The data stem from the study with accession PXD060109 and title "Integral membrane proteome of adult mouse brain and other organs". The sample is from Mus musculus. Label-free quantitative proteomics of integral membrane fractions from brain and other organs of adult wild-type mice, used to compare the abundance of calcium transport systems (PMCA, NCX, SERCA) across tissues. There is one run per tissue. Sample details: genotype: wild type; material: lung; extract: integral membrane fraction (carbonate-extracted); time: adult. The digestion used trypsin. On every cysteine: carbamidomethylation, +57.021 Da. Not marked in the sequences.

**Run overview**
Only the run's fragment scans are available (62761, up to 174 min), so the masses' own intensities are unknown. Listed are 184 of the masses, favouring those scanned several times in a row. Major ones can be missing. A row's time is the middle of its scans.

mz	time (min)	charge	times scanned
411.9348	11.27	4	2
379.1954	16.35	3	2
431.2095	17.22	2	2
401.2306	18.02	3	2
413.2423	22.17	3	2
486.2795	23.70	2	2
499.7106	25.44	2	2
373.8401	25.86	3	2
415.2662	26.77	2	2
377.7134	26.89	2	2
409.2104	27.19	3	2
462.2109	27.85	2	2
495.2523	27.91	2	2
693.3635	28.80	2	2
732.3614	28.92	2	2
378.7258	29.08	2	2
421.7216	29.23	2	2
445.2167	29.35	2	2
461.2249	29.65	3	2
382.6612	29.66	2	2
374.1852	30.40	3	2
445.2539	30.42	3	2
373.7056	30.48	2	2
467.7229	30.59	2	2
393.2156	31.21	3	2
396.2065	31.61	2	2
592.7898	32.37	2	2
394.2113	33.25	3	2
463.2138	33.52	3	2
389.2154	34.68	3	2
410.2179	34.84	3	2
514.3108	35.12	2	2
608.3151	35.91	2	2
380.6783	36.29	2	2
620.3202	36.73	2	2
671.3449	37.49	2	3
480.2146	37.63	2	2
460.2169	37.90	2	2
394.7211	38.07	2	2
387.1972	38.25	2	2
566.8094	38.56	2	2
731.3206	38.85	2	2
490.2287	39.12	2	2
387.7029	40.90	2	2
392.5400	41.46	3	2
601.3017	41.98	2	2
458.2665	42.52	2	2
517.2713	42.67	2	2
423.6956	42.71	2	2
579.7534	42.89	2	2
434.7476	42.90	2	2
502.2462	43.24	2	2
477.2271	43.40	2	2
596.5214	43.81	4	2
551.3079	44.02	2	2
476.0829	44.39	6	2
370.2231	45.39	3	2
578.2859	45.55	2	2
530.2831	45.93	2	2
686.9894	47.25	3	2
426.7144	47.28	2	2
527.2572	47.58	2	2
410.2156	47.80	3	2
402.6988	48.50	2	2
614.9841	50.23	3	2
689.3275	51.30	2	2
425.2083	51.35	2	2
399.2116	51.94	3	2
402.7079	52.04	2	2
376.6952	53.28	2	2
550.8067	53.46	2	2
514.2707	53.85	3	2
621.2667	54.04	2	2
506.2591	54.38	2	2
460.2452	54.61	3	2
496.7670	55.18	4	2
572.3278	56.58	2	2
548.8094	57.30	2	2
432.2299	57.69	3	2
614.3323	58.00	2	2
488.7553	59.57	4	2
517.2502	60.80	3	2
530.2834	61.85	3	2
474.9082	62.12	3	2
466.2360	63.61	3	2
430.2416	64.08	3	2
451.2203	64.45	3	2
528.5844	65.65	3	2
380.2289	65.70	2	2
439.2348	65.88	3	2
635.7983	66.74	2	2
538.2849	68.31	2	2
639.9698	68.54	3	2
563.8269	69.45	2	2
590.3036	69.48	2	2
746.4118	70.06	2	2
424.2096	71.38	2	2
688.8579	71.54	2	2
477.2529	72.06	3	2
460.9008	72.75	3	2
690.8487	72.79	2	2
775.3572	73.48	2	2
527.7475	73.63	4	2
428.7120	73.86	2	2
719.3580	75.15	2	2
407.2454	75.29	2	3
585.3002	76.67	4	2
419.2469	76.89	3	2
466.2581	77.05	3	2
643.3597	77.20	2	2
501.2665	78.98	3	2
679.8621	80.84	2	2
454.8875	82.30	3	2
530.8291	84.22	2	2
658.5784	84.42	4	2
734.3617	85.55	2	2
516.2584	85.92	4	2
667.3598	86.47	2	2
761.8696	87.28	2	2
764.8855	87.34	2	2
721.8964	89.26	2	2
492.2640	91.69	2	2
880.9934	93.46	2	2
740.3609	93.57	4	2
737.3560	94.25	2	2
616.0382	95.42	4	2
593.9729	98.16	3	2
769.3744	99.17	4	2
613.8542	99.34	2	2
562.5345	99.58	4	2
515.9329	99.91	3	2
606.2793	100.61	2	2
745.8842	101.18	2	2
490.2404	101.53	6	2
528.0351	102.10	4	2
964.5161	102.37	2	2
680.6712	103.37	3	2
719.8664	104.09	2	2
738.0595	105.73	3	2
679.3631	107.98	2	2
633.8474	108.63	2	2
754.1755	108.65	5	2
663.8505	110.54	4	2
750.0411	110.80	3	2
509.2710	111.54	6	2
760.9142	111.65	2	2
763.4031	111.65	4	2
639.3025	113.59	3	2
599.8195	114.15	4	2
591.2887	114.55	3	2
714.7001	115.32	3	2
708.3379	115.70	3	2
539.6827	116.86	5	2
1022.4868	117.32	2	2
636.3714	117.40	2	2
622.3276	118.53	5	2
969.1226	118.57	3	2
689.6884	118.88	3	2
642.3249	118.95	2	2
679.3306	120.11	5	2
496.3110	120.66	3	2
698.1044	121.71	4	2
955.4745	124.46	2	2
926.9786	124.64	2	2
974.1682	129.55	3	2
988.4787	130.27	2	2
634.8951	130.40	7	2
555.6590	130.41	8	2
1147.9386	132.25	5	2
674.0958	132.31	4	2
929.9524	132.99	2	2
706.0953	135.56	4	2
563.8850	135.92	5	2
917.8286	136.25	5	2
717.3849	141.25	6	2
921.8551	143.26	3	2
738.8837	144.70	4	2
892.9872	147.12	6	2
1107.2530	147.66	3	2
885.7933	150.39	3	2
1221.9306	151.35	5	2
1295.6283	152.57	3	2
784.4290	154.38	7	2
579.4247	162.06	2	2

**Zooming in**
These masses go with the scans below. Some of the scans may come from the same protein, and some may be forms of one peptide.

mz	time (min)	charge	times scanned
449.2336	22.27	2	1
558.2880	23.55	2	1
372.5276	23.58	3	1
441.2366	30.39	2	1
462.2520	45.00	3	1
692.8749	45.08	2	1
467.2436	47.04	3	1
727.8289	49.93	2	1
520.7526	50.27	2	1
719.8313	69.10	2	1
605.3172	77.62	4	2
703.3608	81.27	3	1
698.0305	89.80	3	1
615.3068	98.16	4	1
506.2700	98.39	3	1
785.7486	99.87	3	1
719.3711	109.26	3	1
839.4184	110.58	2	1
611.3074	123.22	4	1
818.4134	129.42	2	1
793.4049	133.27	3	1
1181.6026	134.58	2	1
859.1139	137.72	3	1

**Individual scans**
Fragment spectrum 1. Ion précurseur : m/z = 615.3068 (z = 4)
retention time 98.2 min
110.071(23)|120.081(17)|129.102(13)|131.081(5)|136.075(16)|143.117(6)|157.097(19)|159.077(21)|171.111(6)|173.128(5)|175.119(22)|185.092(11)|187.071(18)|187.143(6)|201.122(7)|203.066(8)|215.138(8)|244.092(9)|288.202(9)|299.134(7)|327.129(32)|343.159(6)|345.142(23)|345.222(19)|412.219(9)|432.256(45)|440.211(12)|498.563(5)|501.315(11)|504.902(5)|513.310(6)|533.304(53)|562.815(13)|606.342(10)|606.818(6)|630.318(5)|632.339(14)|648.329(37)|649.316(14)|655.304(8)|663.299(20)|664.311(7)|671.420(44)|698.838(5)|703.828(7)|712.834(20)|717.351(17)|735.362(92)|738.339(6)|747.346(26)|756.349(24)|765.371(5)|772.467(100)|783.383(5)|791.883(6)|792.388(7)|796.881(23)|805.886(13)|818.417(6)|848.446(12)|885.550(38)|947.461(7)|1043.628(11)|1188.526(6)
What each peak is: 110.07 -> Imm-H; 131.08 -> GT-CO internal; 136.08 -> Imm-Y; 143.12 -> GL-CO internal; 157.10 -> a2; 159.08 -> GT internal; 171.11 -> GL internal; 173.13 -> IS-CO internal; 175.12 -> y1; 185.09 -> b2; 201.12 -> IS internal; 203.07 -> SD internal; 288.20 -> y2; 343.16 -> b4; 345.22 -> y3; 432.26 -> y4; 533.30 -> y5; 630.32 -> y6-H2O; 648.33 -> y6; 663.30 -> b12++; 703.83 -> b13-H2O++; 712.83 -> b13++; 717.35 -> y7-H2O; 735.36 -> y7; 747.35 -> b14-H2O++; 756.35 -> b14++; 796.88 -> b15-H2O++; 805.89 -> b15++; 848.45 -> y8; 1188.53 -> b11
Proposed peptide: SPGTYM(+15.99)DGLLHHVSVISDTSGLR
Certainty: high, 99%
Source protein: Laminin subunit alpha-3 (Lama3, Q61789)
Another precursor seems to contribute: DAGTITGLNVLR, 2+, precursor 615.35. Ions: 187.07 -> b2; 244.09 -> b3; 345.14 -> b4; 501.32 -> y4; 671.42 -> y6; 772.47 -> y7; 885.55 -> y8

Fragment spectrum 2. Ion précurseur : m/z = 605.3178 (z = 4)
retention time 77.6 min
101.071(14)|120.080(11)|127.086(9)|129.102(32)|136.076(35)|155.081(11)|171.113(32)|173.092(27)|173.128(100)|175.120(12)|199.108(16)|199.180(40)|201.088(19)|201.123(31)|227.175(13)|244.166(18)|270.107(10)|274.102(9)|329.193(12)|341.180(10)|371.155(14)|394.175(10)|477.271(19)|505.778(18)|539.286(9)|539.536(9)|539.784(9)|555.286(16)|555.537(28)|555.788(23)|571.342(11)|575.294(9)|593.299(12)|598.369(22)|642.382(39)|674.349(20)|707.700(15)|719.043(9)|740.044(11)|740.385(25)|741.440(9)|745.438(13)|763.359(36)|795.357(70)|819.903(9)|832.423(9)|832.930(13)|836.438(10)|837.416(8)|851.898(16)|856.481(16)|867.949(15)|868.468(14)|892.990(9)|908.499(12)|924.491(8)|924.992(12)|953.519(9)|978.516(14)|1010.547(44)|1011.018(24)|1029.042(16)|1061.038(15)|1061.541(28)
What each peak is: 136.08 -> Imm-Y; 173.13 -> a2; 175.12 -> y1; 201.12 -> b2; 274.10 -> TGD internal; 329.19 -> y3; 371.16 -> PTGD internal; 555.29 -> y15+++; 707.70 -> y20+++; 740.04 -> y21+++; 740.39 -> y21+++ isotope; 832.42 -> y15++; 832.93 -> y15++ isotope; 867.95 -> y16++; 868.47 -> b9; 924.49 -> y17++; 924.99 -> y17++ isotope; 1029.04 -> y20-CH4SO++; 1061.04 -> y20++; 1061.54 -> y20++ isotope
Proposed peptide: TVPTGDLALRPGTVSGYEM(+15.99)KGPR
Certainty: fairly high, 90%
Source protein: Periaxin (Prx, O55103)

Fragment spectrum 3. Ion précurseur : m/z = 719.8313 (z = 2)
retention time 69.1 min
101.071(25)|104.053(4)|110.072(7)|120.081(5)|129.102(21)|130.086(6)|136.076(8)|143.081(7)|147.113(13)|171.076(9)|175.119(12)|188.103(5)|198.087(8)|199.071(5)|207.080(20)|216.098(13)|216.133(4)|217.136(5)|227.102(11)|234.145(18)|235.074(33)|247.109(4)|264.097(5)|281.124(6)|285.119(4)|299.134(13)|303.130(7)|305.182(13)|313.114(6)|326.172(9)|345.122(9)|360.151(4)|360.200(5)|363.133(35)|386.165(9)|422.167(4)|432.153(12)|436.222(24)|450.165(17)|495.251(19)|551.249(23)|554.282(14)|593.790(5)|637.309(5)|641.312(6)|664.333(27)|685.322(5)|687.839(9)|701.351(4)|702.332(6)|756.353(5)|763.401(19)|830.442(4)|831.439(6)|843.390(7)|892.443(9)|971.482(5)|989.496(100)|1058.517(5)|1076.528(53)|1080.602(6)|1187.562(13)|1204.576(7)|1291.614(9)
What each peak is: 101.07 -> Imm-Q; 104.05 -> Imm-M; 129.10 -> y1-H2O; 130.09 -> y1-NH3; 147.11 -> y1; 171.08 -> b2-CH4SO; 188.10 -> SQ-CO internal; 198.09 -> SQ-H2O internal; 207.08 -> a2; 216.10 -> SQ internal; 216.13 -> y2-H2O; 227.10 -> PE internal; 234.15 -> y2; 235.07 -> b2; 285.12 -> SQS-H2O internal; 299.13 -> b3-CH4SO; 303.13 -> SQS internal; 305.18 -> y3; 326.17 -> PEV internal; 345.12 -> b3-H2O; 363.13 -> b3; 386.17 -> b4-CH4SO; 422.17 -> a4; 432.15 -> b4-H2O; 436.22 -> y4; 450.17 -> b4; 495.25 -> y9++; 551.25 -> y5; 554.28 -> PEVLD internal; 593.79 -> y11-H2O++; 637.31 -> y12-H2O++; 664.33 -> y6; 685.32 -> PEVLDM internal; 763.40 -> y7; 892.44 -> y8; 971.48 -> y9-H2O; 989.50 -> y9; 1058.52 -> y10-H2O; 1076.53 -> y10; 1187.56 -> y11-NH3; 1204.58 -> y11; 1291.61 -> y12
Proposed peptide: M(+15.99)SQSPEVLDMASK
Certainty: high, 99%
Source protein: Laminin subunit alpha-3 (Lama3, Q61789)

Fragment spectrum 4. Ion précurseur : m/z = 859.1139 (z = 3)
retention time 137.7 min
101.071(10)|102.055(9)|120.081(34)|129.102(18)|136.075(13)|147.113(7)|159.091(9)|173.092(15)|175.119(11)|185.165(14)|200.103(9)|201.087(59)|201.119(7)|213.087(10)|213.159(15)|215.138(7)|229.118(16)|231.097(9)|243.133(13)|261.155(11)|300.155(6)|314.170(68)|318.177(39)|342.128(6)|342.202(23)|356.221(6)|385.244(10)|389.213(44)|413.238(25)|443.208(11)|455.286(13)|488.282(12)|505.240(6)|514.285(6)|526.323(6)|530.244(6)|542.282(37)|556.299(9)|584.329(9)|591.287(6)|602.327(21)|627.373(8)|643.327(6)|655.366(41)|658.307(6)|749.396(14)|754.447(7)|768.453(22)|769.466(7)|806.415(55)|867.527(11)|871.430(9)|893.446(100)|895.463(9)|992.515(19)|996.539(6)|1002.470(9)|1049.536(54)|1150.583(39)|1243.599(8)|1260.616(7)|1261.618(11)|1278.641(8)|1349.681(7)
What each peak is: 101.07 -> Imm-Q; 102.06 -> Imm-E; 120.08 -> Imm-F; 129.10 -> y1-H2O; 147.11 -> y1; 173.09 -> a2; 185.17 -> LV-CO internal; 200.10 -> AQ internal; 201.09 -> b2; 213.09 -> ET-H2O internal; 213.16 -> LV internal; 215.14 -> EL-CO internal; 229.12 -> VE internal; 231.10 -> ET internal; 243.13 -> EL internal; 261.16 -> y3; 314.17 -> b3; 318.18 -> y4; 342.20 -> ELV internal; 385.24 -> a4; 389.21 -> y5; 413.24 -> b4; 455.29 -> LVEI internal; 488.28 -> y6; 514.29 -> a5; 542.28 -> b5; 602.33 -> y7; 627.37 -> a6; 655.37 -> b6; 749.40 -> y8; 768.45 -> b7; 806.42 -> y9; 893.45 -> y10; 992.52 -> y11; 1049.54 -> y12; 1150.58 -> y13; 1261.62 -> y14-NH3; 1278.64 -> y14; 1349.68 -> y15
Proposed peptide: AELVEIIVETEAQTGVSGFNVAGGGK
Certainty: high, 99%
Source protein: Periaxin (Prx, O55103)

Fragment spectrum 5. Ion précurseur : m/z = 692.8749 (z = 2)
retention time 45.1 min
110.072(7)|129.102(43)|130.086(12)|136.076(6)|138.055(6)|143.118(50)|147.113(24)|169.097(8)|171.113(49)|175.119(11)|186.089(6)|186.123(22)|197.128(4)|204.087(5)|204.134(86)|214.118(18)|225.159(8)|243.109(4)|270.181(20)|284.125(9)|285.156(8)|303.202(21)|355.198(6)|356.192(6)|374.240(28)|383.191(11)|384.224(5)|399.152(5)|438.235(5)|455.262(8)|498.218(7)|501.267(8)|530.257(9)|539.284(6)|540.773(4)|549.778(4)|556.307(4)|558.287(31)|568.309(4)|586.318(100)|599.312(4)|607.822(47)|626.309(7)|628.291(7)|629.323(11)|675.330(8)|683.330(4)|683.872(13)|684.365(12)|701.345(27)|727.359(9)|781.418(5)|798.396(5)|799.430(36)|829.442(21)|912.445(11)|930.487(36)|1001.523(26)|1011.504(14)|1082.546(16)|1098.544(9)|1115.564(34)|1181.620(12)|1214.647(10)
What each peak is: 129.10 -> y1-H2O; 130.09 -> y1-NH3; 143.12 -> a2; 147.11 -> y1; 171.11 -> b2; 186.09 -> NA internal; 186.12 -> y2-H2O; 204.13 -> y2; 214.12 -> VN internal; 270.18 -> b3; 284.13 -> PDA internal; 285.16 -> VNA internal; 303.20 -> y3; 374.24 -> y4; 383.19 -> PDAV internal; 384.22 -> b4; 399.15 -> DPDA internal; 438.24 -> b5-NH3; 455.26 -> b5; 501.27 -> y10++; 539.28 -> b6-NH3; 549.78 -> y11-NH3++; 556.31 -> b6; 558.29 -> y11++; 568.31 -> y6-H2O; 586.32 -> y6; 599.31 -> y12-NH3++; 607.82 -> y12++; 683.33 -> y7-H2O; 683.87 -> p-H2O++; 684.37 -> p-NH3++; 701.35 -> y7; 781.42 -> b8-H2O; 799.43 -> b8; 829.44 -> y8; 930.49 -> y9; 1001.52 -> y10; 1011.50 -> b10; 1082.55 -> b11; 1098.54 -> y11-NH3; 1115.56 -> y11; 1181.62 -> b12; 1214.65 -> y12
Proposed peptide: GIVNATKDPDAVGK
Certainty: high, 99%
Source protein: NADH dehydrogenase [ubiquinone] 1 alpha subcomplex subunit 9, mitochondrial (Ndufa9, Q9DC69)

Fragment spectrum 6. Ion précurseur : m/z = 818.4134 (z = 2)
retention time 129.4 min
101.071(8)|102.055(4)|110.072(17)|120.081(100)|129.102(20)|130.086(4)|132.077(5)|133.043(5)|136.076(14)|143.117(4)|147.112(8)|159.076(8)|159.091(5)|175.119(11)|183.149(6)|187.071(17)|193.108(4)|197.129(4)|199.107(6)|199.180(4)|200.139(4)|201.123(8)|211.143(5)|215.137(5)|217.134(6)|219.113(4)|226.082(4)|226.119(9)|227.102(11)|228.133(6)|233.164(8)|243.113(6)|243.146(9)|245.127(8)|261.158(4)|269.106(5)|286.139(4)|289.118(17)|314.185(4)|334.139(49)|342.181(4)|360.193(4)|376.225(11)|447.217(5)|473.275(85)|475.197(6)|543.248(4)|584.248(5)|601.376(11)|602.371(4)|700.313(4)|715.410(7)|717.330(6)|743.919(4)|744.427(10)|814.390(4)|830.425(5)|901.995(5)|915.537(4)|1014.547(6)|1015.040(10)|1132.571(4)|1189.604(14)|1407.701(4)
What each peak is: 120.08 -> Imm-F; 133.04 -> Imm-C(cam); 159.08 -> a2; 187.07 -> b2; 200.14 -> LN-CO internal; 201.12 -> SL internal; 217.13 -> PF-CO internal; 219.11 -> AF internal; 228.13 -> LN internal; 243.15 -> NK internal; 245.13 -> PF internal; 261.16 -> y2-H2O; 334.14 -> b3; 342.18 -> PPF internal; 376.23 -> y3; 447.22 -> b4; 473.28 -> y4; 475.20 -> CSLN internal; 543.25 -> b6-H2O; 601.38 -> y5; 715.41 -> y6; 915.54 -> y8; 1132.57 -> y10; 1189.60 -> y11
Proposed peptide: DAFLGGCSLNKPPFL
Certainty: high, 99%
Source protein: Laminin subunit alpha-3 (Lama3, Q61789)

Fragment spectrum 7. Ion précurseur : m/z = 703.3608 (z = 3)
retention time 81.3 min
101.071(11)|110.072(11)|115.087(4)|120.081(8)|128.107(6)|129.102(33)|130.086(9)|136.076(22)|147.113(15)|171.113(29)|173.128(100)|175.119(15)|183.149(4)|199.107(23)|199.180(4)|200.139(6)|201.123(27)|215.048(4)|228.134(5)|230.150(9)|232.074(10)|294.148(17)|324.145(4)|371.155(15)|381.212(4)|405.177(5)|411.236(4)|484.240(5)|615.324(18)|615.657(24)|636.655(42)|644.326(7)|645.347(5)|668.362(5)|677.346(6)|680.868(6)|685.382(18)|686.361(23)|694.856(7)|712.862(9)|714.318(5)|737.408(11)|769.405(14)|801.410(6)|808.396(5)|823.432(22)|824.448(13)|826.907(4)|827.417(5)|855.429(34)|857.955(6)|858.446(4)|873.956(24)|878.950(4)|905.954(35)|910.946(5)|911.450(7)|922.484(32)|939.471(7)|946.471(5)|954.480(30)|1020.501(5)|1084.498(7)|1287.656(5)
Compared with scan 2, the neutral mass is about 310.18 Da lighter. Recurring here: that scan's b2. Shifted by that mass, divided by the ion's charge: that scan's y15++ to 677.35 (y12++ here), y16++ to 712.86 (y13++ here), y17++ to 769.41 (y14++ here), y20++ to 905.95 (y17++ here), y21+++ to 636.66 (y18+++ here).
What each peak is: 129.10 -> y1-H2O; 130.09 -> y1-NH3; 136.08 -> Imm-Y; 147.11 -> y1; 173.13 -> a2; 201.12 -> b2; 230.15 -> y2-CH4SO; 294.15 -> y2; 371.16 -> PTGD internal; 381.21 -> b4-H2O; 405.18 -> y3-H2O; 484.24 -> PTGDL internal; 636.66 -> y18+++; 645.35 -> y12-CH4SO++; 677.35 -> y12++; 680.87 -> y13-CH4SO++; 712.86 -> y13++; 737.41 -> y14-CH4SO++; 769.41 -> y14++; 823.43 -> y16-CH4SO++; 855.43 -> y16++; 873.96 -> y17-CH4SO++; 905.95 -> y17++; 922.48 -> y18-CH4SO++; 954.48 -> y18++; 1020.50 -> y10-CH4SO; 1084.50 -> y10
Proposed peptide: TVPTGDLALRPGTVSGYEM(+15.99)K
Certainty: high, 99%
Source protein: Periaxin (Prx, O55103)

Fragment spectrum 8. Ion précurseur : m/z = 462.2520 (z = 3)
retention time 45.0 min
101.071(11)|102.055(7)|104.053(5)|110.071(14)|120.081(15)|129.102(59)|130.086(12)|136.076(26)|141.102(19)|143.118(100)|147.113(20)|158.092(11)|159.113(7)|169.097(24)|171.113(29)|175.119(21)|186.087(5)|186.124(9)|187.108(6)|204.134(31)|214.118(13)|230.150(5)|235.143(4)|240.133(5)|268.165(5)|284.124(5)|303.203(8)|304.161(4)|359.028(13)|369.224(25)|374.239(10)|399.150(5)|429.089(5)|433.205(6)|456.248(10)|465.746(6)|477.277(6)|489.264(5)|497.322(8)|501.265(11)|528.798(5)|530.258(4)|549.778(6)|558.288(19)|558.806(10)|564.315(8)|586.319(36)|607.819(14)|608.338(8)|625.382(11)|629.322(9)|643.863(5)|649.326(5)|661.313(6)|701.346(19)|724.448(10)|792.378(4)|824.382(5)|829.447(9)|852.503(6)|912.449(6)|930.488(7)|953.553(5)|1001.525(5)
Same neutral mass as scan 5, in a different charge state and at about the same time. Recurring here: scan 5's y6, y7, y8, y9, y10, y10++, y11++ and y12++.
What each peak is: 129.10 -> y1-H2O; 130.09 -> y1-NH3; 143.12 -> a2; 147.11 -> y1; 158.09 -> NA-CO internal; 171.11 -> b2; 186.09 -> NA internal; 186.12 -> y2-H2O; 187.11 -> y2-NH3; 204.13 -> y2; 214.12 -> VN internal; 230.15 -> TK internal; 284.12 -> PDA internal; 303.20 -> y3; 374.24 -> y4; 399.15 -> DPDA internal; 456.25 -> p-H2O+++; 465.75 -> y9++; 489.26 -> y5; 501.27 -> y10++; 549.78 -> y11-NH3++; 558.29 -> y11++; 586.32 -> y6; 607.82 -> y12++; 701.35 -> y7; 829.45 -> y8; 930.49 -> y9; 1001.53 -> y10
Proposed peptide: GIVNATKDPDAVGK
Certainty: high, 99%
Source protein: NADH dehydrogenase [ubiquinone] 1 alpha subcomplex subunit 9, mitochondrial (Ndufa9, Q9DC69)

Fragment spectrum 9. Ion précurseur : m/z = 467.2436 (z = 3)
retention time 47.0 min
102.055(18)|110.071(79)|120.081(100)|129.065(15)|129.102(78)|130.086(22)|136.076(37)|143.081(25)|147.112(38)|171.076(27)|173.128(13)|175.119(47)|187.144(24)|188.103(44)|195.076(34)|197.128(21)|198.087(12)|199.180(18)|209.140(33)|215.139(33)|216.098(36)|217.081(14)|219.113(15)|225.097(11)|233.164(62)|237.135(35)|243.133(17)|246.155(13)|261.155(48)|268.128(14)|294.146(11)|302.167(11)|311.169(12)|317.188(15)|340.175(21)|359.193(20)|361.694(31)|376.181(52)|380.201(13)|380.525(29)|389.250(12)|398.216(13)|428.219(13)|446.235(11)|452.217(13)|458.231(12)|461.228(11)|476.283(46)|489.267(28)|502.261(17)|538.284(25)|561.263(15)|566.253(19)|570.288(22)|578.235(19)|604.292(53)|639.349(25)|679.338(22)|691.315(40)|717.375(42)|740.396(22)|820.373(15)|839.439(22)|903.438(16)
What each peak is: 110.07 -> Imm-H; 120.08 -> Imm-F; 129.10 -> y1-H2O; 130.09 -> y1-NH3; 147.11 -> y1; 233.16 -> a2; 261.16 -> b2; 294.15 -> y2; 340.18 -> y6++; 380.20 -> b3-H2O; 380.53 -> y10+++; 398.22 -> b3; 452.22 -> y4; 502.26 -> y5-CH4SO; 538.28 -> y10-CH4SO++; 566.25 -> y5; 570.29 -> y10++; 679.34 -> y6; 839.44 -> y8-CH4SO; 903.44 -> y8
Proposed peptide: FIHVSHLNASM(+15.99)K
Certainty: high, 99%
Source protein: NADH dehydrogenase [ubiquinone] 1 alpha subcomplex subunit 9, mitochondrial (Ndufa9, Q9DC69)

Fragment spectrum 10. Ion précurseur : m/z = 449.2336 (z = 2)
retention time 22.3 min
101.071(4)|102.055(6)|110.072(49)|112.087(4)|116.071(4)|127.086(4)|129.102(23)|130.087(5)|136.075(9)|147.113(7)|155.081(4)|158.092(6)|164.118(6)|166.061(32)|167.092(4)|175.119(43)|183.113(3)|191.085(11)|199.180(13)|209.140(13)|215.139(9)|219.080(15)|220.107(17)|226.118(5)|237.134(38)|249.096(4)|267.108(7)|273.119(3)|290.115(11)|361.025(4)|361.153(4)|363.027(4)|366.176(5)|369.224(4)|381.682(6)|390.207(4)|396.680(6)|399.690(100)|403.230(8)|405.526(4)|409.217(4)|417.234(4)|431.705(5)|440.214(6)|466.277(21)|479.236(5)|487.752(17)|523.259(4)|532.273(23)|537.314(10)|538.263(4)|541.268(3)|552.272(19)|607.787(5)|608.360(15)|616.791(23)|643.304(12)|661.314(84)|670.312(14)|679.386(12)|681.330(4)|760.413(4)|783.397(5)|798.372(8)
What each peak is: 112.09 -> Imm-R-NH3; 155.08 -> b2-CH4SO; 158.09 -> y1-NH3; 175.12 -> y1; 191.09 -> a2; 219.08 -> b2; 226.12 -> b3-CH4SO; 290.12 -> b3; 361.15 -> b4; 369.22 -> y3; 417.23 -> p-CH4SO++; 466.28 -> y4; 537.31 -> y5; 679.39 -> y7
Proposed peptide: M(+15.99)AAAAPPPR
Certainty: high, 99%
Source protein: Periaxin (Prx, O55103)

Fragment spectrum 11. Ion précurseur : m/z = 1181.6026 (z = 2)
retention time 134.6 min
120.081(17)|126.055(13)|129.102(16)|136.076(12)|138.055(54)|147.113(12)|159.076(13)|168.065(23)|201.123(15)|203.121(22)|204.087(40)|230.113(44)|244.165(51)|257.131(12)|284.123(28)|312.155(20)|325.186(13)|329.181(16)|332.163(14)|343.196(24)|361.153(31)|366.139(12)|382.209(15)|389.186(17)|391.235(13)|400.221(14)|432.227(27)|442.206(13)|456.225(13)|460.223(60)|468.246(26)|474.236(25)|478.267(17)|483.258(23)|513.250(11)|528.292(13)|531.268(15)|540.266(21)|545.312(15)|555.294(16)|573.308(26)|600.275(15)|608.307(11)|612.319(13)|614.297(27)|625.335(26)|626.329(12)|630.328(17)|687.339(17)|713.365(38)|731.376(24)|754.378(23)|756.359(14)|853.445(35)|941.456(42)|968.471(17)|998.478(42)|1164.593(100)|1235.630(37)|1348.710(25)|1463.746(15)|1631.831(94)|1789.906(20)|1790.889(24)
What each peak is: 120.08 -> Imm-F; 129.10 -> y1-H2O; 147.11 -> y1; 159.08 -> TG internal; 201.12 -> VT internal; 203.12 -> a2; 230.11 -> TGA internal; 244.17 -> y2; 284.12 -> PAD internal; 312.16 -> PVD internal; 329.18 -> VTGA internal; 332.16 -> b3; 343.20 -> TGAL internal; 389.19 -> b4; 391.24 -> y3; 432.23 -> a5; 460.22 -> b5; 468.25 -> PADLA internal; 478.27 -> y4; 540.27 -> PVDVE internal; 545.31 -> a6; 555.29 -> b6-H2O; 573.31 -> b6; 608.31 -> y5-NH3; 612.32 -> b7-H2O; 625.34 -> y5; 630.33 -> b7; 687.34 -> PVDVEF internal; 713.37 -> b8-H2O; 731.38 -> b8; 754.38 -> y6; 853.45 -> y7; 968.47 -> y8; 1164.59 -> y10; 1235.63 -> y11; 1348.71 -> y12; 1463.75 -> y13; 1631.83 -> y15; 1789.91 -> y17
Proposed peptide: MVTGALGTPADLAPVDVEFSFPK
Certainty: high, 99%
Source protein: Periaxin (Prx, O55103)

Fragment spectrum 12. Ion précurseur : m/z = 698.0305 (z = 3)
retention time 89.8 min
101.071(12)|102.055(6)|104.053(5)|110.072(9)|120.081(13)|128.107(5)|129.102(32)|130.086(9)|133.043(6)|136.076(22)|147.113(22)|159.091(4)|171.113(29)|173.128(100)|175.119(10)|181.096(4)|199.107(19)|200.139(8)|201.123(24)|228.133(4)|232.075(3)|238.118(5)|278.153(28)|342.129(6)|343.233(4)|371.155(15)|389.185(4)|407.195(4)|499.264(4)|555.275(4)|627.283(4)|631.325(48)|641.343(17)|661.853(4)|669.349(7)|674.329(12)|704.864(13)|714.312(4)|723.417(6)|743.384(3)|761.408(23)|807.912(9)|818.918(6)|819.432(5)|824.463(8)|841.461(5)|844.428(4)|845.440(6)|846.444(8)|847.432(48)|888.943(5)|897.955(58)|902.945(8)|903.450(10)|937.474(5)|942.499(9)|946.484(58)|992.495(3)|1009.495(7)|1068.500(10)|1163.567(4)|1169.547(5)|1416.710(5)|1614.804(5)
Compared with scan 7, the neutral mass is about 15.99 Da lighter. The peaks in common include that scan's b2 and y1. Moved by the same mass, divided by the ion's charge: scan 7's y2 to 278.15, y10 to 1068.50, y12++ to 669.35, y13++ to 704.86, y14++ to 761.41.
What each peak is: 102.06 -> Imm-E; 104.05 -> Imm-M; 129.10 -> y1-H2O; 130.09 -> y1-NH3; 136.08 -> Imm-Y; 147.11 -> y1; 171.11 -> PT-CO internal; 173.13 -> a2; 181.10 -> PT-H2O internal; 199.11 -> PT internal; 201.12 -> b2; 278.15 -> y2; 371.16 -> PTGD internal; 389.19 -> y3-H2O; 407.20 -> y3; 555.28 -> PTGDLA internal; 627.28 -> y5; 631.33 -> y18+++; 669.35 -> y12++; 704.86 -> y13++; 714.31 -> y6; 761.41 -> y14++; 818.92 -> y15++; 847.43 -> y16++; 888.94 -> y17-H2O++; 897.96 -> y17++; 937.47 -> y18-H2O++; 946.48 -> y18++; 1068.50 -> y10
Proposed peptide: TVPTGDLALRPGTVSGYEMK
Certainty: high, 99%
Source protein: Periaxin (Prx, O55103)

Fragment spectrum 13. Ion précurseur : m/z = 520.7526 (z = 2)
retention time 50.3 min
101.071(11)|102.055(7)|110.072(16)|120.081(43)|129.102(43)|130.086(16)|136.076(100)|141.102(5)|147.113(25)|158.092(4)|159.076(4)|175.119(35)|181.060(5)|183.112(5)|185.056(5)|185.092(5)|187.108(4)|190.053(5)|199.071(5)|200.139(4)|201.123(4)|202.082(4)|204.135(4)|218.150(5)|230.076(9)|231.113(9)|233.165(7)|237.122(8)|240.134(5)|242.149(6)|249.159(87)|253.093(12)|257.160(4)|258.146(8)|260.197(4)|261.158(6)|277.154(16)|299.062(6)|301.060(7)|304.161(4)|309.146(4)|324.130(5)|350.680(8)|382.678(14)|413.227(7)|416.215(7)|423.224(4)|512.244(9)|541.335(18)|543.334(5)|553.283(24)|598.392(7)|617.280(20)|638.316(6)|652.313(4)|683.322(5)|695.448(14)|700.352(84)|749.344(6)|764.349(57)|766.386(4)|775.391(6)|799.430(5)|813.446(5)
What each peak is: 110.07 -> Imm-H; 120.08 -> Imm-F; 136.08 -> Imm-Y; 158.09 -> y1-NH3; 175.12 -> y1; 233.17 -> IF-CO internal; 249.16 -> a2; 261.16 -> IF internal; 277.15 -> b2; 309.15 -> y5++; 350.68 -> y6-CH4SO++; 382.68 -> y6++; 413.23 -> y3; 512.24 -> p-NH3++; 553.28 -> y5-CH4SO; 617.28 -> y5; 700.35 -> y6-CH4SO; 764.35 -> y6
Proposed peptide: YIFGM(+15.99)THR
Certainty: fairly high, 95%
Source protein: NADH dehydrogenase [ubiquinone] 1 alpha subcomplex subunit 9, mitochondrial (Ndufa9, Q9DC69)

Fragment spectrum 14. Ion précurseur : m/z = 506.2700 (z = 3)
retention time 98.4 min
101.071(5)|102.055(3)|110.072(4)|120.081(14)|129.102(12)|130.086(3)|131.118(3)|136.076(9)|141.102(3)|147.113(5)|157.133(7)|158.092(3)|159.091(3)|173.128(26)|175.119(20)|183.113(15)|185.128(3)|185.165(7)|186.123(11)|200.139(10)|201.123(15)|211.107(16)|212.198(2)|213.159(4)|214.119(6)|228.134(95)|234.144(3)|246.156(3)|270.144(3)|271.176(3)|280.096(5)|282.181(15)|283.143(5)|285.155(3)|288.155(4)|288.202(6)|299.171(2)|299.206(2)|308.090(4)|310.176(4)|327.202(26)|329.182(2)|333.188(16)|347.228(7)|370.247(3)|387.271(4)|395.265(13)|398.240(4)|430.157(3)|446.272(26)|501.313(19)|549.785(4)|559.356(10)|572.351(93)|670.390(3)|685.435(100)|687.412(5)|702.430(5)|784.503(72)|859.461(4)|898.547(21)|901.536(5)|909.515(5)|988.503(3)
What each peak is: 101.07 -> Imm-Q; 102.06 -> Imm-E; 158.09 -> y1-NH3; 173.13 -> a2; 175.12 -> y1; 183.11 -> b2-H2O; 201.12 -> b2; 246.16 -> y2; 270.14 -> b3-H2O; 271.18 -> y5-H2O++; 288.16 -> b3; 333.19 -> y3; 446.27 -> y4; 549.79 -> y10-H2O++; 559.36 -> y5; 670.39 -> y6-NH3; 687.41 -> y6; 859.46 -> y8; 988.50 -> y9
Proposed peptide: SLSLQEGDQLLSAR
Certainty: high, 99%
Source protein: Periaxin (Prx, O55103)

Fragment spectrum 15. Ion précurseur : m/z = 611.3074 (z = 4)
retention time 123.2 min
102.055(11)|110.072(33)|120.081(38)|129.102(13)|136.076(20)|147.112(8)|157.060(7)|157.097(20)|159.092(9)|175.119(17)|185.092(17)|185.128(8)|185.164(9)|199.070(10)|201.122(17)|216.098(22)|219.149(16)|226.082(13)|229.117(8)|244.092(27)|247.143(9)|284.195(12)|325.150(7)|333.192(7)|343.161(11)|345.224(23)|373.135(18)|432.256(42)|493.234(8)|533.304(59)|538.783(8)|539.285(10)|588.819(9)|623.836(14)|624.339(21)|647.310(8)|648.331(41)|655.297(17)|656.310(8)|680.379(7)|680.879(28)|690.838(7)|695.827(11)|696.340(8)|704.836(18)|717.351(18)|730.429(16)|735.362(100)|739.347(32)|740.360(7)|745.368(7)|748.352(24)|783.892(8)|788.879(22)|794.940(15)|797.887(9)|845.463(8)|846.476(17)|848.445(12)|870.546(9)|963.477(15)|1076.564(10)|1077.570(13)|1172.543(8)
Against scan 1, this peptide measures about 16.00 Da lighter. The peaks in common include scan 1's b4, y1, y3, y4, y5, y6, y7 and y8. Moved by the same mass, divided by the ion's charge: scan 1's b11 to 1172.54, b12++ to 655.30, b13++ to 704.84, b14++ to 748.35, b15++ to 797.89.
What each peak is: 110.07 -> Imm-H; 136.08 -> Imm-Y; 157.10 -> a2; 175.12 -> y1; 185.09 -> b2; 201.12 -> IS internal; 284.20 -> GLL internal; 325.15 -> b4-H2O; 343.16 -> b4; 345.22 -> y3; 432.26 -> y4; 533.30 -> y5; 648.33 -> y6; 655.30 -> b12++; 695.83 -> b13-H2O++; 704.84 -> b13++; 717.35 -> y7-H2O; 735.36 -> y7; 739.35 -> b14-H2O++; 748.35 -> b14++; 788.88 -> b15-H2O++; 797.89 -> b15++; 848.45 -> y8; 1172.54 -> b11
Proposed peptide: SPGTYMDGLLHHVSVISDTSGLR
Certainty: high, 99%
Source protein: Laminin subunit alpha-3 (Lama3, Q61789)

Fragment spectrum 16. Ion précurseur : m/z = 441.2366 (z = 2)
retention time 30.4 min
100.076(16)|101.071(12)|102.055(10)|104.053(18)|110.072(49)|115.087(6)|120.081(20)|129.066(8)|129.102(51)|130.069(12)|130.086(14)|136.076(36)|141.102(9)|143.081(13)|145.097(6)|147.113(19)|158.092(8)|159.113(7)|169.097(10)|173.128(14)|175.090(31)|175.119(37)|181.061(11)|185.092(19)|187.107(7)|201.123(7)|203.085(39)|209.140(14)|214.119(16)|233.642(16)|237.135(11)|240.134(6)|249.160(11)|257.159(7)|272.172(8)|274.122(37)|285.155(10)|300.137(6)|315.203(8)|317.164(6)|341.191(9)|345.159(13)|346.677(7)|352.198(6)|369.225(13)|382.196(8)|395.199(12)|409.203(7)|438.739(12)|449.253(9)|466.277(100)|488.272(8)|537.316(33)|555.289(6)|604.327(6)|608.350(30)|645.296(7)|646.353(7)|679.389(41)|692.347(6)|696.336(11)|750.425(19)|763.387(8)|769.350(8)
Compared with scan 10, the neutral mass is about 15.99 Da lighter. The peaks in common include scan 10's y1, y3, y4, y5 and y7. Moved by the same mass: scan 10's b2 to 203.09, b3 to 274.12, b4 to 345.16.
What each peak is: 104.05 -> Imm-M; 115.09 -> AA-CO internal; 141.10 -> AP-CO internal; 143.08 -> AA internal; 158.09 -> y1-NH3; 169.10 -> AP internal; 175.09 -> a2; 175.12 -> y1; 203.09 -> b2; 214.12 -> AAA internal; 233.64 -> y4++; 240.13 -> AAP internal; 272.17 -> y2; 274.12 -> b3; 285.16 -> AAAA internal; 317.16 -> a4; 345.16 -> b4; 352.20 -> y3-NH3; 369.23 -> y3; 449.25 -> y4-NH3; 466.28 -> y4; 537.32 -> y5; 608.35 -> y6; 679.39 -> y7; 750.43 -> y8
Proposed peptide: MAAAAPPPR
Certainty: high, 99%
Source protein: Periaxin (Prx, O55103)

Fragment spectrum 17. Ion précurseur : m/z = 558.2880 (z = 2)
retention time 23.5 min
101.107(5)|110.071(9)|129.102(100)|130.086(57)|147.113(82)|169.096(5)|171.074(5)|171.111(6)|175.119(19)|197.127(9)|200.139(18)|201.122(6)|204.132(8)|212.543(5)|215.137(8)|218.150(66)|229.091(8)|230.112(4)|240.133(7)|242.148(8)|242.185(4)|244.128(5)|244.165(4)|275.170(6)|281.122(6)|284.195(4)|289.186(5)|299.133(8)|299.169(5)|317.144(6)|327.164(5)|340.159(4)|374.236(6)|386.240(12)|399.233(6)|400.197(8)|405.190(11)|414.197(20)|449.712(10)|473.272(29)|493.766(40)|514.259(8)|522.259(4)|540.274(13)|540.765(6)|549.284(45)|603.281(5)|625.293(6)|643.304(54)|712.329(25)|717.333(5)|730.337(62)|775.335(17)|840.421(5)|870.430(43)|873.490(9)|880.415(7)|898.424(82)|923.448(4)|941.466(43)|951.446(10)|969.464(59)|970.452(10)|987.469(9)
What each peak is: 101.11 -> Imm-K; 129.10 -> y1-H2O; 130.09 -> y1-NH3; 147.11 -> y1; 169.10 -> PA internal; 200.14 -> y2-H2O; 201.12 -> y2-NH3; 215.14 -> a2; 218.15 -> y2; 240.13 -> PAA internal; 289.19 -> y3; 327.16 -> SPAA internal; 386.24 -> y4; 399.23 -> b3; 405.19 -> b7-H2O++; 414.20 -> b7++; 449.71 -> b8++; 473.27 -> y5; 493.77 -> y9++; 514.26 -> LRED internal; 549.28 -> p-H2O++; 625.29 -> b5-H2O; 643.30 -> b5; 712.33 -> b6-H2O; 730.34 -> b6; 870.43 -> a8; 880.42 -> b8-H2O; 898.42 -> b8; 941.47 -> a9; 951.45 -> b9-H2O; 969.46 -> b9
Proposed peptide: ELREDSPAAK
Certainty: high, 99%
Source protein: Periaxin (Prx, O55103)

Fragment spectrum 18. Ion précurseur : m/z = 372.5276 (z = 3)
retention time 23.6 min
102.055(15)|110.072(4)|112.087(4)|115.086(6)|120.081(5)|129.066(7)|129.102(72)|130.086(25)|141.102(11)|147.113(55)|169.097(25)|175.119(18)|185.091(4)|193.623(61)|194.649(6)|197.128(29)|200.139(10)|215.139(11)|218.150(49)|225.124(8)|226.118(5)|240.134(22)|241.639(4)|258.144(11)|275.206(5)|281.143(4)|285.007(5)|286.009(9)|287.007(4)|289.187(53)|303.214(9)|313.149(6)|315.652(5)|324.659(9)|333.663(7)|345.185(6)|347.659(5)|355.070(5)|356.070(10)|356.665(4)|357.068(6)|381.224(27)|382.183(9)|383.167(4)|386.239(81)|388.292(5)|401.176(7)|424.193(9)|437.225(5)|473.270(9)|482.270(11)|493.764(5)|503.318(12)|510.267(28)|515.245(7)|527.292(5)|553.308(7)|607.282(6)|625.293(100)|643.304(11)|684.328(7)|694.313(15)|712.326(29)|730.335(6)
The same neutral mass as scan 17, in a different charge state and at about the same time. Shared peaks include that scan's b5, b6, y1, y2, y3, y4, y5 and y9++.
What each peak is: 102.06 -> a1; 112.09 -> Imm-R-NH3; 129.10 -> y1-H2O; 130.09 -> y1-NH3; 141.10 -> PA-CO internal; 147.11 -> y1; 169.10 -> PA internal; 185.09 -> SP internal; 193.62 -> y4++; 200.14 -> y2-H2O; 215.14 -> a2; 218.15 -> y2; 225.12 -> b2-H2O; 240.13 -> PAA internal; 289.19 -> y3; 313.15 -> b5-H2O++; 356.67 -> b6-H2O++; 381.22 -> b3-H2O; 383.17 -> RED-H2O internal; 386.24 -> y4; 401.18 -> RED internal; 437.23 -> y8++; 473.27 -> y5; 493.76 -> y9++; 510.27 -> b4-H2O; 625.29 -> b5-H2O; 643.30 -> b5; 712.33 -> b6-H2O; 730.34 -> b6
Proposed peptide: ELREDSPAAK
Certainty: high, 99%
Source protein: Periaxin (Prx, O55103)

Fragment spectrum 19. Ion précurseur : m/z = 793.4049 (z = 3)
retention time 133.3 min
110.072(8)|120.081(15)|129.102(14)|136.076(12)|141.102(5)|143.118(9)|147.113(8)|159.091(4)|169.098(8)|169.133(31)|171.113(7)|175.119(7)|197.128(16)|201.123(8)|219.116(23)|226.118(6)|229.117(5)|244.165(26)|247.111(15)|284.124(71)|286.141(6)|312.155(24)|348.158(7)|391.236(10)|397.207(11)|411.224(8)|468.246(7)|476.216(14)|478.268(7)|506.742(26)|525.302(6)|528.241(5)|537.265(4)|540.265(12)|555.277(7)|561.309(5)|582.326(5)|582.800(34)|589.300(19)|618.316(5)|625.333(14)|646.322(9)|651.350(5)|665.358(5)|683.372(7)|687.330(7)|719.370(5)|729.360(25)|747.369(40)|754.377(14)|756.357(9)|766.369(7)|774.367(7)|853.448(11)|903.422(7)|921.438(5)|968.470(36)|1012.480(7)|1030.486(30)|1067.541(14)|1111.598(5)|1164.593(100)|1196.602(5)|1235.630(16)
Compared with scan 11, the neutral mass is about 16.00 Da heavier. Recurring here: that scan's y3, y4, y5, y6, y7, y8, y10 and y11. Shifted by that mass: scan 11's b3 to 348.16, b5 to 476.22, b6 to 589.30, b7 to 646.32, b8 to 747.37.
What each peak is: 120.08 -> Imm-F; 129.10 -> y1-H2O; 141.10 -> PA-CO internal; 143.12 -> LG-CO internal; 147.11 -> y1; 169.10 -> PA internal; 169.13 -> PV-CO internal; 171.11 -> LG internal; 197.13 -> PV internal; 201.12 -> VT internal; 219.12 -> a2; 229.12 -> DL internal; 244.17 -> y2; 247.11 -> b2; 284.12 -> PAD internal; 312.16 -> PVD internal; 348.16 -> b3; 391.24 -> y3; 397.21 -> PADL internal; 411.22 -> PVDV internal; 468.25 -> PADLA internal; 476.22 -> b5; 478.27 -> y4; 525.30 -> b6-CH4SO; 540.27 -> PVDVE internal; 561.31 -> a6; 582.33 -> b7-CH4SO; 582.80 -> y10++; 589.30 -> b6; 618.32 -> y11++; 625.33 -> y5; 646.32 -> b7; 683.37 -> b8-CH4SO; 687.33 -> PVDVEF internal; 719.37 -> a8; 729.36 -> b8-H2O; 747.37 -> b8; 754.38 -> y6; 853.45 -> y7; 968.47 -> y8; 1012.48 -> b11-H2O; 1030.49 -> b11; 1067.54 -> y9; 1164.59 -> y10; 1196.60 -> b13-H2O; 1235.63 -> y11
Proposed peptide: M(+15.99)VTGALGTPADLAPVDVEFSFPK
Certainty: high, 99%
Source protein: Periaxin (Prx, O55103)

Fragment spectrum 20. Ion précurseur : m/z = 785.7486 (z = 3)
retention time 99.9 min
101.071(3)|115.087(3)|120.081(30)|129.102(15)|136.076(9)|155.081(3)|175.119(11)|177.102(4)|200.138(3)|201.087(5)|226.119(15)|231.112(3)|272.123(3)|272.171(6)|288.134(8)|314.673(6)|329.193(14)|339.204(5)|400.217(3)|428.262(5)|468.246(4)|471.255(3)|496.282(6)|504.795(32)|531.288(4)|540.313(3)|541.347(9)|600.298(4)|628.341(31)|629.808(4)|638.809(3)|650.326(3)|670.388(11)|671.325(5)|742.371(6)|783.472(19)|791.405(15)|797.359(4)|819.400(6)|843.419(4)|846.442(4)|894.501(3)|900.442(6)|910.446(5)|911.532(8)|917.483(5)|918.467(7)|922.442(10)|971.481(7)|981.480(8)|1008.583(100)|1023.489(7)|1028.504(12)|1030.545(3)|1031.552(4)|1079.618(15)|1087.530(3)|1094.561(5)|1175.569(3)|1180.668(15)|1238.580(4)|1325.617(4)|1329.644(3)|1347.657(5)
What each peak is: 101.07 -> Imm-Q; 120.08 -> Imm-F; 155.08 -> GP internal; 175.12 -> y1; 200.14 -> b2; 201.09 -> AE internal; 226.12 -> PQ internal; 272.12 -> AEA internal; 272.17 -> y2; 329.19 -> y3; 339.20 -> PQI internal; 400.22 -> b4; 428.26 -> y4; 468.25 -> PQIE internal; 471.26 -> b5; 496.28 -> y9-NH3++; 504.80 -> y9++; 540.31 -> y10++; 541.35 -> y5; 600.30 -> b6; 629.81 -> b14-H2O++; 638.81 -> b14++; 670.39 -> y6; 742.37 -> b8; 783.47 -> y7; 843.42 -> b9; 894.50 -> y8-NH3; 900.44 -> b10; 911.53 -> y8; 971.48 -> b11; 1008.58 -> y9; 1028.50 -> b12; 1079.62 -> y10; 1175.57 -> b13; 1180.67 -> y11; 1329.64 -> b15-H2O; 1347.66 -> b15
Proposed peptide: AKAEAEAATGAGFTAPQIELVGPR
Certainty: low, 50%
Could also be: AKAEAEAATGAGFTAPQLELVGPR, low, 50%
Source protein: Periaxin (Prx, O55103)
Another precursor seems to contribute: GSFGELALM(+15.99)YNTPR, 2+, precursor 786.38. Ions: 650.33 -> y5; 797.36 -> y6; 910.45 -> y7; 981.48 -> y8; 1094.56 -> y9

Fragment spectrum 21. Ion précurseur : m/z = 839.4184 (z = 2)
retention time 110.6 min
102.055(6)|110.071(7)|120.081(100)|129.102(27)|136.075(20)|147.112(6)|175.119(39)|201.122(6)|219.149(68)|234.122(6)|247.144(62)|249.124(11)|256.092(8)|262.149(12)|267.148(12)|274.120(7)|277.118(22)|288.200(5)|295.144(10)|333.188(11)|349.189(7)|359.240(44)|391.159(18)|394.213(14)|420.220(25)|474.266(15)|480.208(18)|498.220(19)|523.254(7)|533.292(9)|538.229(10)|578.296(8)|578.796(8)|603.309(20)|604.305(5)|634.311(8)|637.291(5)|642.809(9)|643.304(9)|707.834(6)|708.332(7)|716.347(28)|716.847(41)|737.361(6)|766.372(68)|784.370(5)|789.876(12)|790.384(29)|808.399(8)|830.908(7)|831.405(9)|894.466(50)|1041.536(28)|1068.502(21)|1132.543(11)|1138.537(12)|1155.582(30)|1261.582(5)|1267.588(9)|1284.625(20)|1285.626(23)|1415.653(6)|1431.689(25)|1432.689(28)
What each peak is: 102.06 -> Imm-E; 120.08 -> Imm-F; 136.08 -> Imm-Y; 175.12 -> y1; 219.15 -> a2; 247.14 -> b2; 249.12 -> FE-CO internal; 267.15 -> FF-CO internal; 277.12 -> FE internal; 288.20 -> y2; 295.14 -> FF internal; 359.24 -> y3; 391.16 -> FEN internal; 394.21 -> b3; 474.27 -> y4; 523.25 -> b4; 538.23 -> FFEN internal; 578.30 -> y9++; 578.80 -> y9++ isotope; 603.31 -> y5; 637.29 -> b5; 642.81 -> y10++; 707.83 -> y11-NH3++; 708.33 -> y11-NH3++ isotope; 716.35 -> y11++; 716.85 -> y11++ isotope; 766.37 -> y6; 784.37 -> b6; 789.88 -> y12++; 830.91 -> p-NH3++; 831.41 -> p-NH3++ isotope; 894.47 -> y7; 1041.54 -> y8; 1155.58 -> y9; 1267.59 -> y10-NH3; 1284.63 -> y10; 1285.63 -> y10 isotope; 1431.69 -> y11; 1432.69 -> y11 isotope
Proposed peptide: VFFENFKYEDALR
Certainty: high, 99%
Source protein: Periaxin (Prx, O55103)

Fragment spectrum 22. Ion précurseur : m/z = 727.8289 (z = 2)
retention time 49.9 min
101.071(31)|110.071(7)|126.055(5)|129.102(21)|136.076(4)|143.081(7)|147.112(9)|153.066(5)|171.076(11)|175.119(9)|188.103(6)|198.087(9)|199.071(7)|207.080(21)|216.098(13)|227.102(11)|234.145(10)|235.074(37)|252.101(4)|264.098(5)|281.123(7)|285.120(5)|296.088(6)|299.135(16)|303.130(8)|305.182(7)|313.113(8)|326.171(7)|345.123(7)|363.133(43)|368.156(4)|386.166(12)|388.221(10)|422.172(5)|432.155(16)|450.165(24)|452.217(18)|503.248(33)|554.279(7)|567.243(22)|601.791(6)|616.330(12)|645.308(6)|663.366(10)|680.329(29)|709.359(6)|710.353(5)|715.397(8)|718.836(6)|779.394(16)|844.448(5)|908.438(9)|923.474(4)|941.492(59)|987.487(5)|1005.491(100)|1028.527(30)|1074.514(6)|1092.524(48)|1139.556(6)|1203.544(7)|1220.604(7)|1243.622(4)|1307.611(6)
Against scan 3, the neutral mass is about 16.00 Da heavier. Recurring here: scan 3's b2, b3, b4, y1, y2 and y3. Moved by the same mass: that scan's y4 to 452.22, y5 to 567.24, y6 to 680.33, y7 to 779.39, y8 to 908.44.
What each peak is: 101.07 -> Imm-Q; 129.10 -> y1-H2O; 147.11 -> y1; 171.08 -> b2-CH4SO; 188.10 -> SQ-CO internal; 198.09 -> SQ-H2O internal; 207.08 -> a2; 216.10 -> SQ internal; 227.10 -> PE internal; 234.15 -> y2; 235.07 -> b2; 285.12 -> SQS-H2O internal; 299.14 -> b3-CH4SO; 303.13 -> SQS internal; 305.18 -> y3; 326.17 -> PEV internal; 345.12 -> b3-H2O; 363.13 -> b3; 386.17 -> b4-CH4SO; 388.22 -> y4-CH4SO; 422.17 -> a4; 432.16 -> b4-H2O; 450.17 -> b4; 452.22 -> y4; 503.25 -> y9++; 554.28 -> PEVLD internal; 567.24 -> y5; 601.79 -> y11-H2O++; 616.33 -> y6-CH4SO; 645.31 -> y12-H2O++; 680.33 -> y6; 715.40 -> y7-CH4SO; 779.39 -> y7; 908.44 -> y8; 941.49 -> y9-CH4SO; 987.49 -> y9-H2O; 1005.49 -> y9; 1028.53 -> y10-CH4SO; 1074.51 -> y10-H2O; 1092.52 -> y10; 1203.54 -> y11-NH3; 1243.62 -> y12-CH4SO; 1307.61 -> y12
Proposed peptide: M(+15.99)SQSPEVLDM(+15.99)ASK
Certainty: high, 99%
Source protein: Laminin subunit alpha-3 (Lama3, Q61789)

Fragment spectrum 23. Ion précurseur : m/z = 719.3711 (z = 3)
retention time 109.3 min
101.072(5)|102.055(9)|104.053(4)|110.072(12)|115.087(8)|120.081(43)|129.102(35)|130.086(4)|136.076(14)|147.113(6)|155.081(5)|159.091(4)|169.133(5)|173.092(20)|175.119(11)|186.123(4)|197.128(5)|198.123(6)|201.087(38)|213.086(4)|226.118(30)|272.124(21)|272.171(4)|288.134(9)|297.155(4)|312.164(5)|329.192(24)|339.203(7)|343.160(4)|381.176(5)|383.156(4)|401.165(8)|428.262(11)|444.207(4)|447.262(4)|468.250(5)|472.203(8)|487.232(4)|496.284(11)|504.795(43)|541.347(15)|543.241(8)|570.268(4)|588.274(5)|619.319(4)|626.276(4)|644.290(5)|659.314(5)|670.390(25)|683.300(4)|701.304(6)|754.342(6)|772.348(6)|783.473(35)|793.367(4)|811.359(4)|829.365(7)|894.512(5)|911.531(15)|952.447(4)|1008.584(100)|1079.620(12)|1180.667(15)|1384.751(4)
What each peak is: 101.07 -> Imm-Q; 102.06 -> Imm-E; 120.08 -> Imm-F; 155.08 -> GP internal; 173.09 -> a2; 175.12 -> y1; 198.12 -> PQ-CO internal; 201.09 -> b2; 226.12 -> PQ internal; 272.12 -> b3; 272.17 -> y2; 297.16 -> APQ internal; 312.16 -> y3-NH3; 329.19 -> y3; 339.20 -> PQI internal; 343.16 -> AEAA internal; 383.16 -> b4-H2O; 401.17 -> b4; 428.26 -> y4; 444.21 -> a5; 447.26 -> y8-H2O++; 472.20 -> b5; 496.28 -> y9-NH3++; 504.80 -> y9++; 541.35 -> y5; 543.24 -> b6; 626.28 -> b7-H2O; 644.29 -> b7; 670.39 -> y6; 683.30 -> b8-H2O; 701.30 -> b8; 754.34 -> b9-H2O; 772.35 -> b9; 783.47 -> y7; 811.36 -> b10-H2O; 829.37 -> b10; 894.51 -> y8-NH3; 911.53 -> y8; 1008.58 -> y9; 1079.62 -> y10; 1180.67 -> y11; 1384.75 -> y13
Proposed peptide: AEAEAATGAGFTAPQIELVGPR
Certainty: low, 50%
Could also be: AEAEAATGAGFTAPQLELVGPR, low, 50%
Source protein: Periaxin (Prx, O55103)

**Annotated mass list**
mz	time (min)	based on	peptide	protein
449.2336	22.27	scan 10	M(+15.99)AAAAPPPR	Prx
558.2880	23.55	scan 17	ELREDSPAAK	Prx
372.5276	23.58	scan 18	ELREDSPAAK	Prx
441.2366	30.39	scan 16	MAAAAPPPR	Prx
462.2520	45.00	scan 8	GIVNATKDPDAVGK	Ndufa9
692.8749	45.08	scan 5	GIVNATKDPDAVGK	Ndufa9
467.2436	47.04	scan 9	FIHVSHLNASM(+15.99)K	Ndufa9
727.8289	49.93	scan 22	M(+15.99)SQSPEVLDM(+15.99)ASK	Lama3
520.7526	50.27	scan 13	YIFGM(+15.99)THR	Ndufa9
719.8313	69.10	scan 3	M(+15.99)SQSPEVLDMASK	Lama3
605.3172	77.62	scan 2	TVPTGDLALRPGTVSGYEM(+15.99)KGPR	Prx
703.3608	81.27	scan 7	TVPTGDLALRPGTVSGYEM(+15.99)K	Prx
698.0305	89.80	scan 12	TVPTGDLALRPGTVSGYEMK	Prx
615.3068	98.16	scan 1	SPGTYM(+15.99)DGLLHHVSVISDTSGLR	Lama3
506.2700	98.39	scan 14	SLSLQEGDQLLSAR	Prx
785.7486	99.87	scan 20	AKAEAEAATGAGFTAPQIELVGPR (I or L uncertain)	Prx
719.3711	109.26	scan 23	AEAEAATGAGFTAPQIELVGPR (I or L uncertain)	Prx
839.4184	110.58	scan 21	VFFENFKYEDALR	Prx
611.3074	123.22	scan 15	SPGTYMDGLLHHVSVISDTSGLR	Lama3
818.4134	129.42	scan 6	DAFLGGCSLNKPPFL	Lama3
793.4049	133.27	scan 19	M(+15.99)VTGALGTPADLAPVDVEFSFPK	Prx
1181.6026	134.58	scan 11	MVTGALGTPADLAPVDVEFSFPK	Prx
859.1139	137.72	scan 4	AELVEIIVETEAQTGVSGFNVAGGGK	Prx

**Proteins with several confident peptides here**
- Scans 1, 3, 6, 15 and 22: 3 peptides of Laminin subunit alpha-3 (Lama3, Q61789). These scans cover residues 2835-2857, 2900-2912 and 2917-2931 of its 3330 residues.
- Scans 2, 4, 7, 10, 11, 12, 14, 16, 17, 18, 19, 20, 21 and 23: 10 peptides of Periaxin (Prx, O55103). These scans cover residues 14-39, 46-82, 99-121, 140-162, 207-215 and 217-240 of its 1391 residues.
- Scans 5, 8, 9 and 13: 3 peptides of NADH dehydrogenase [ubiquinone] 1 alpha subcomplex subunit 9, mitochondrial (Ndufa9, Q9DC69). These scans cover residues 164-175, 248-261 and 279-286 of its 377 residues.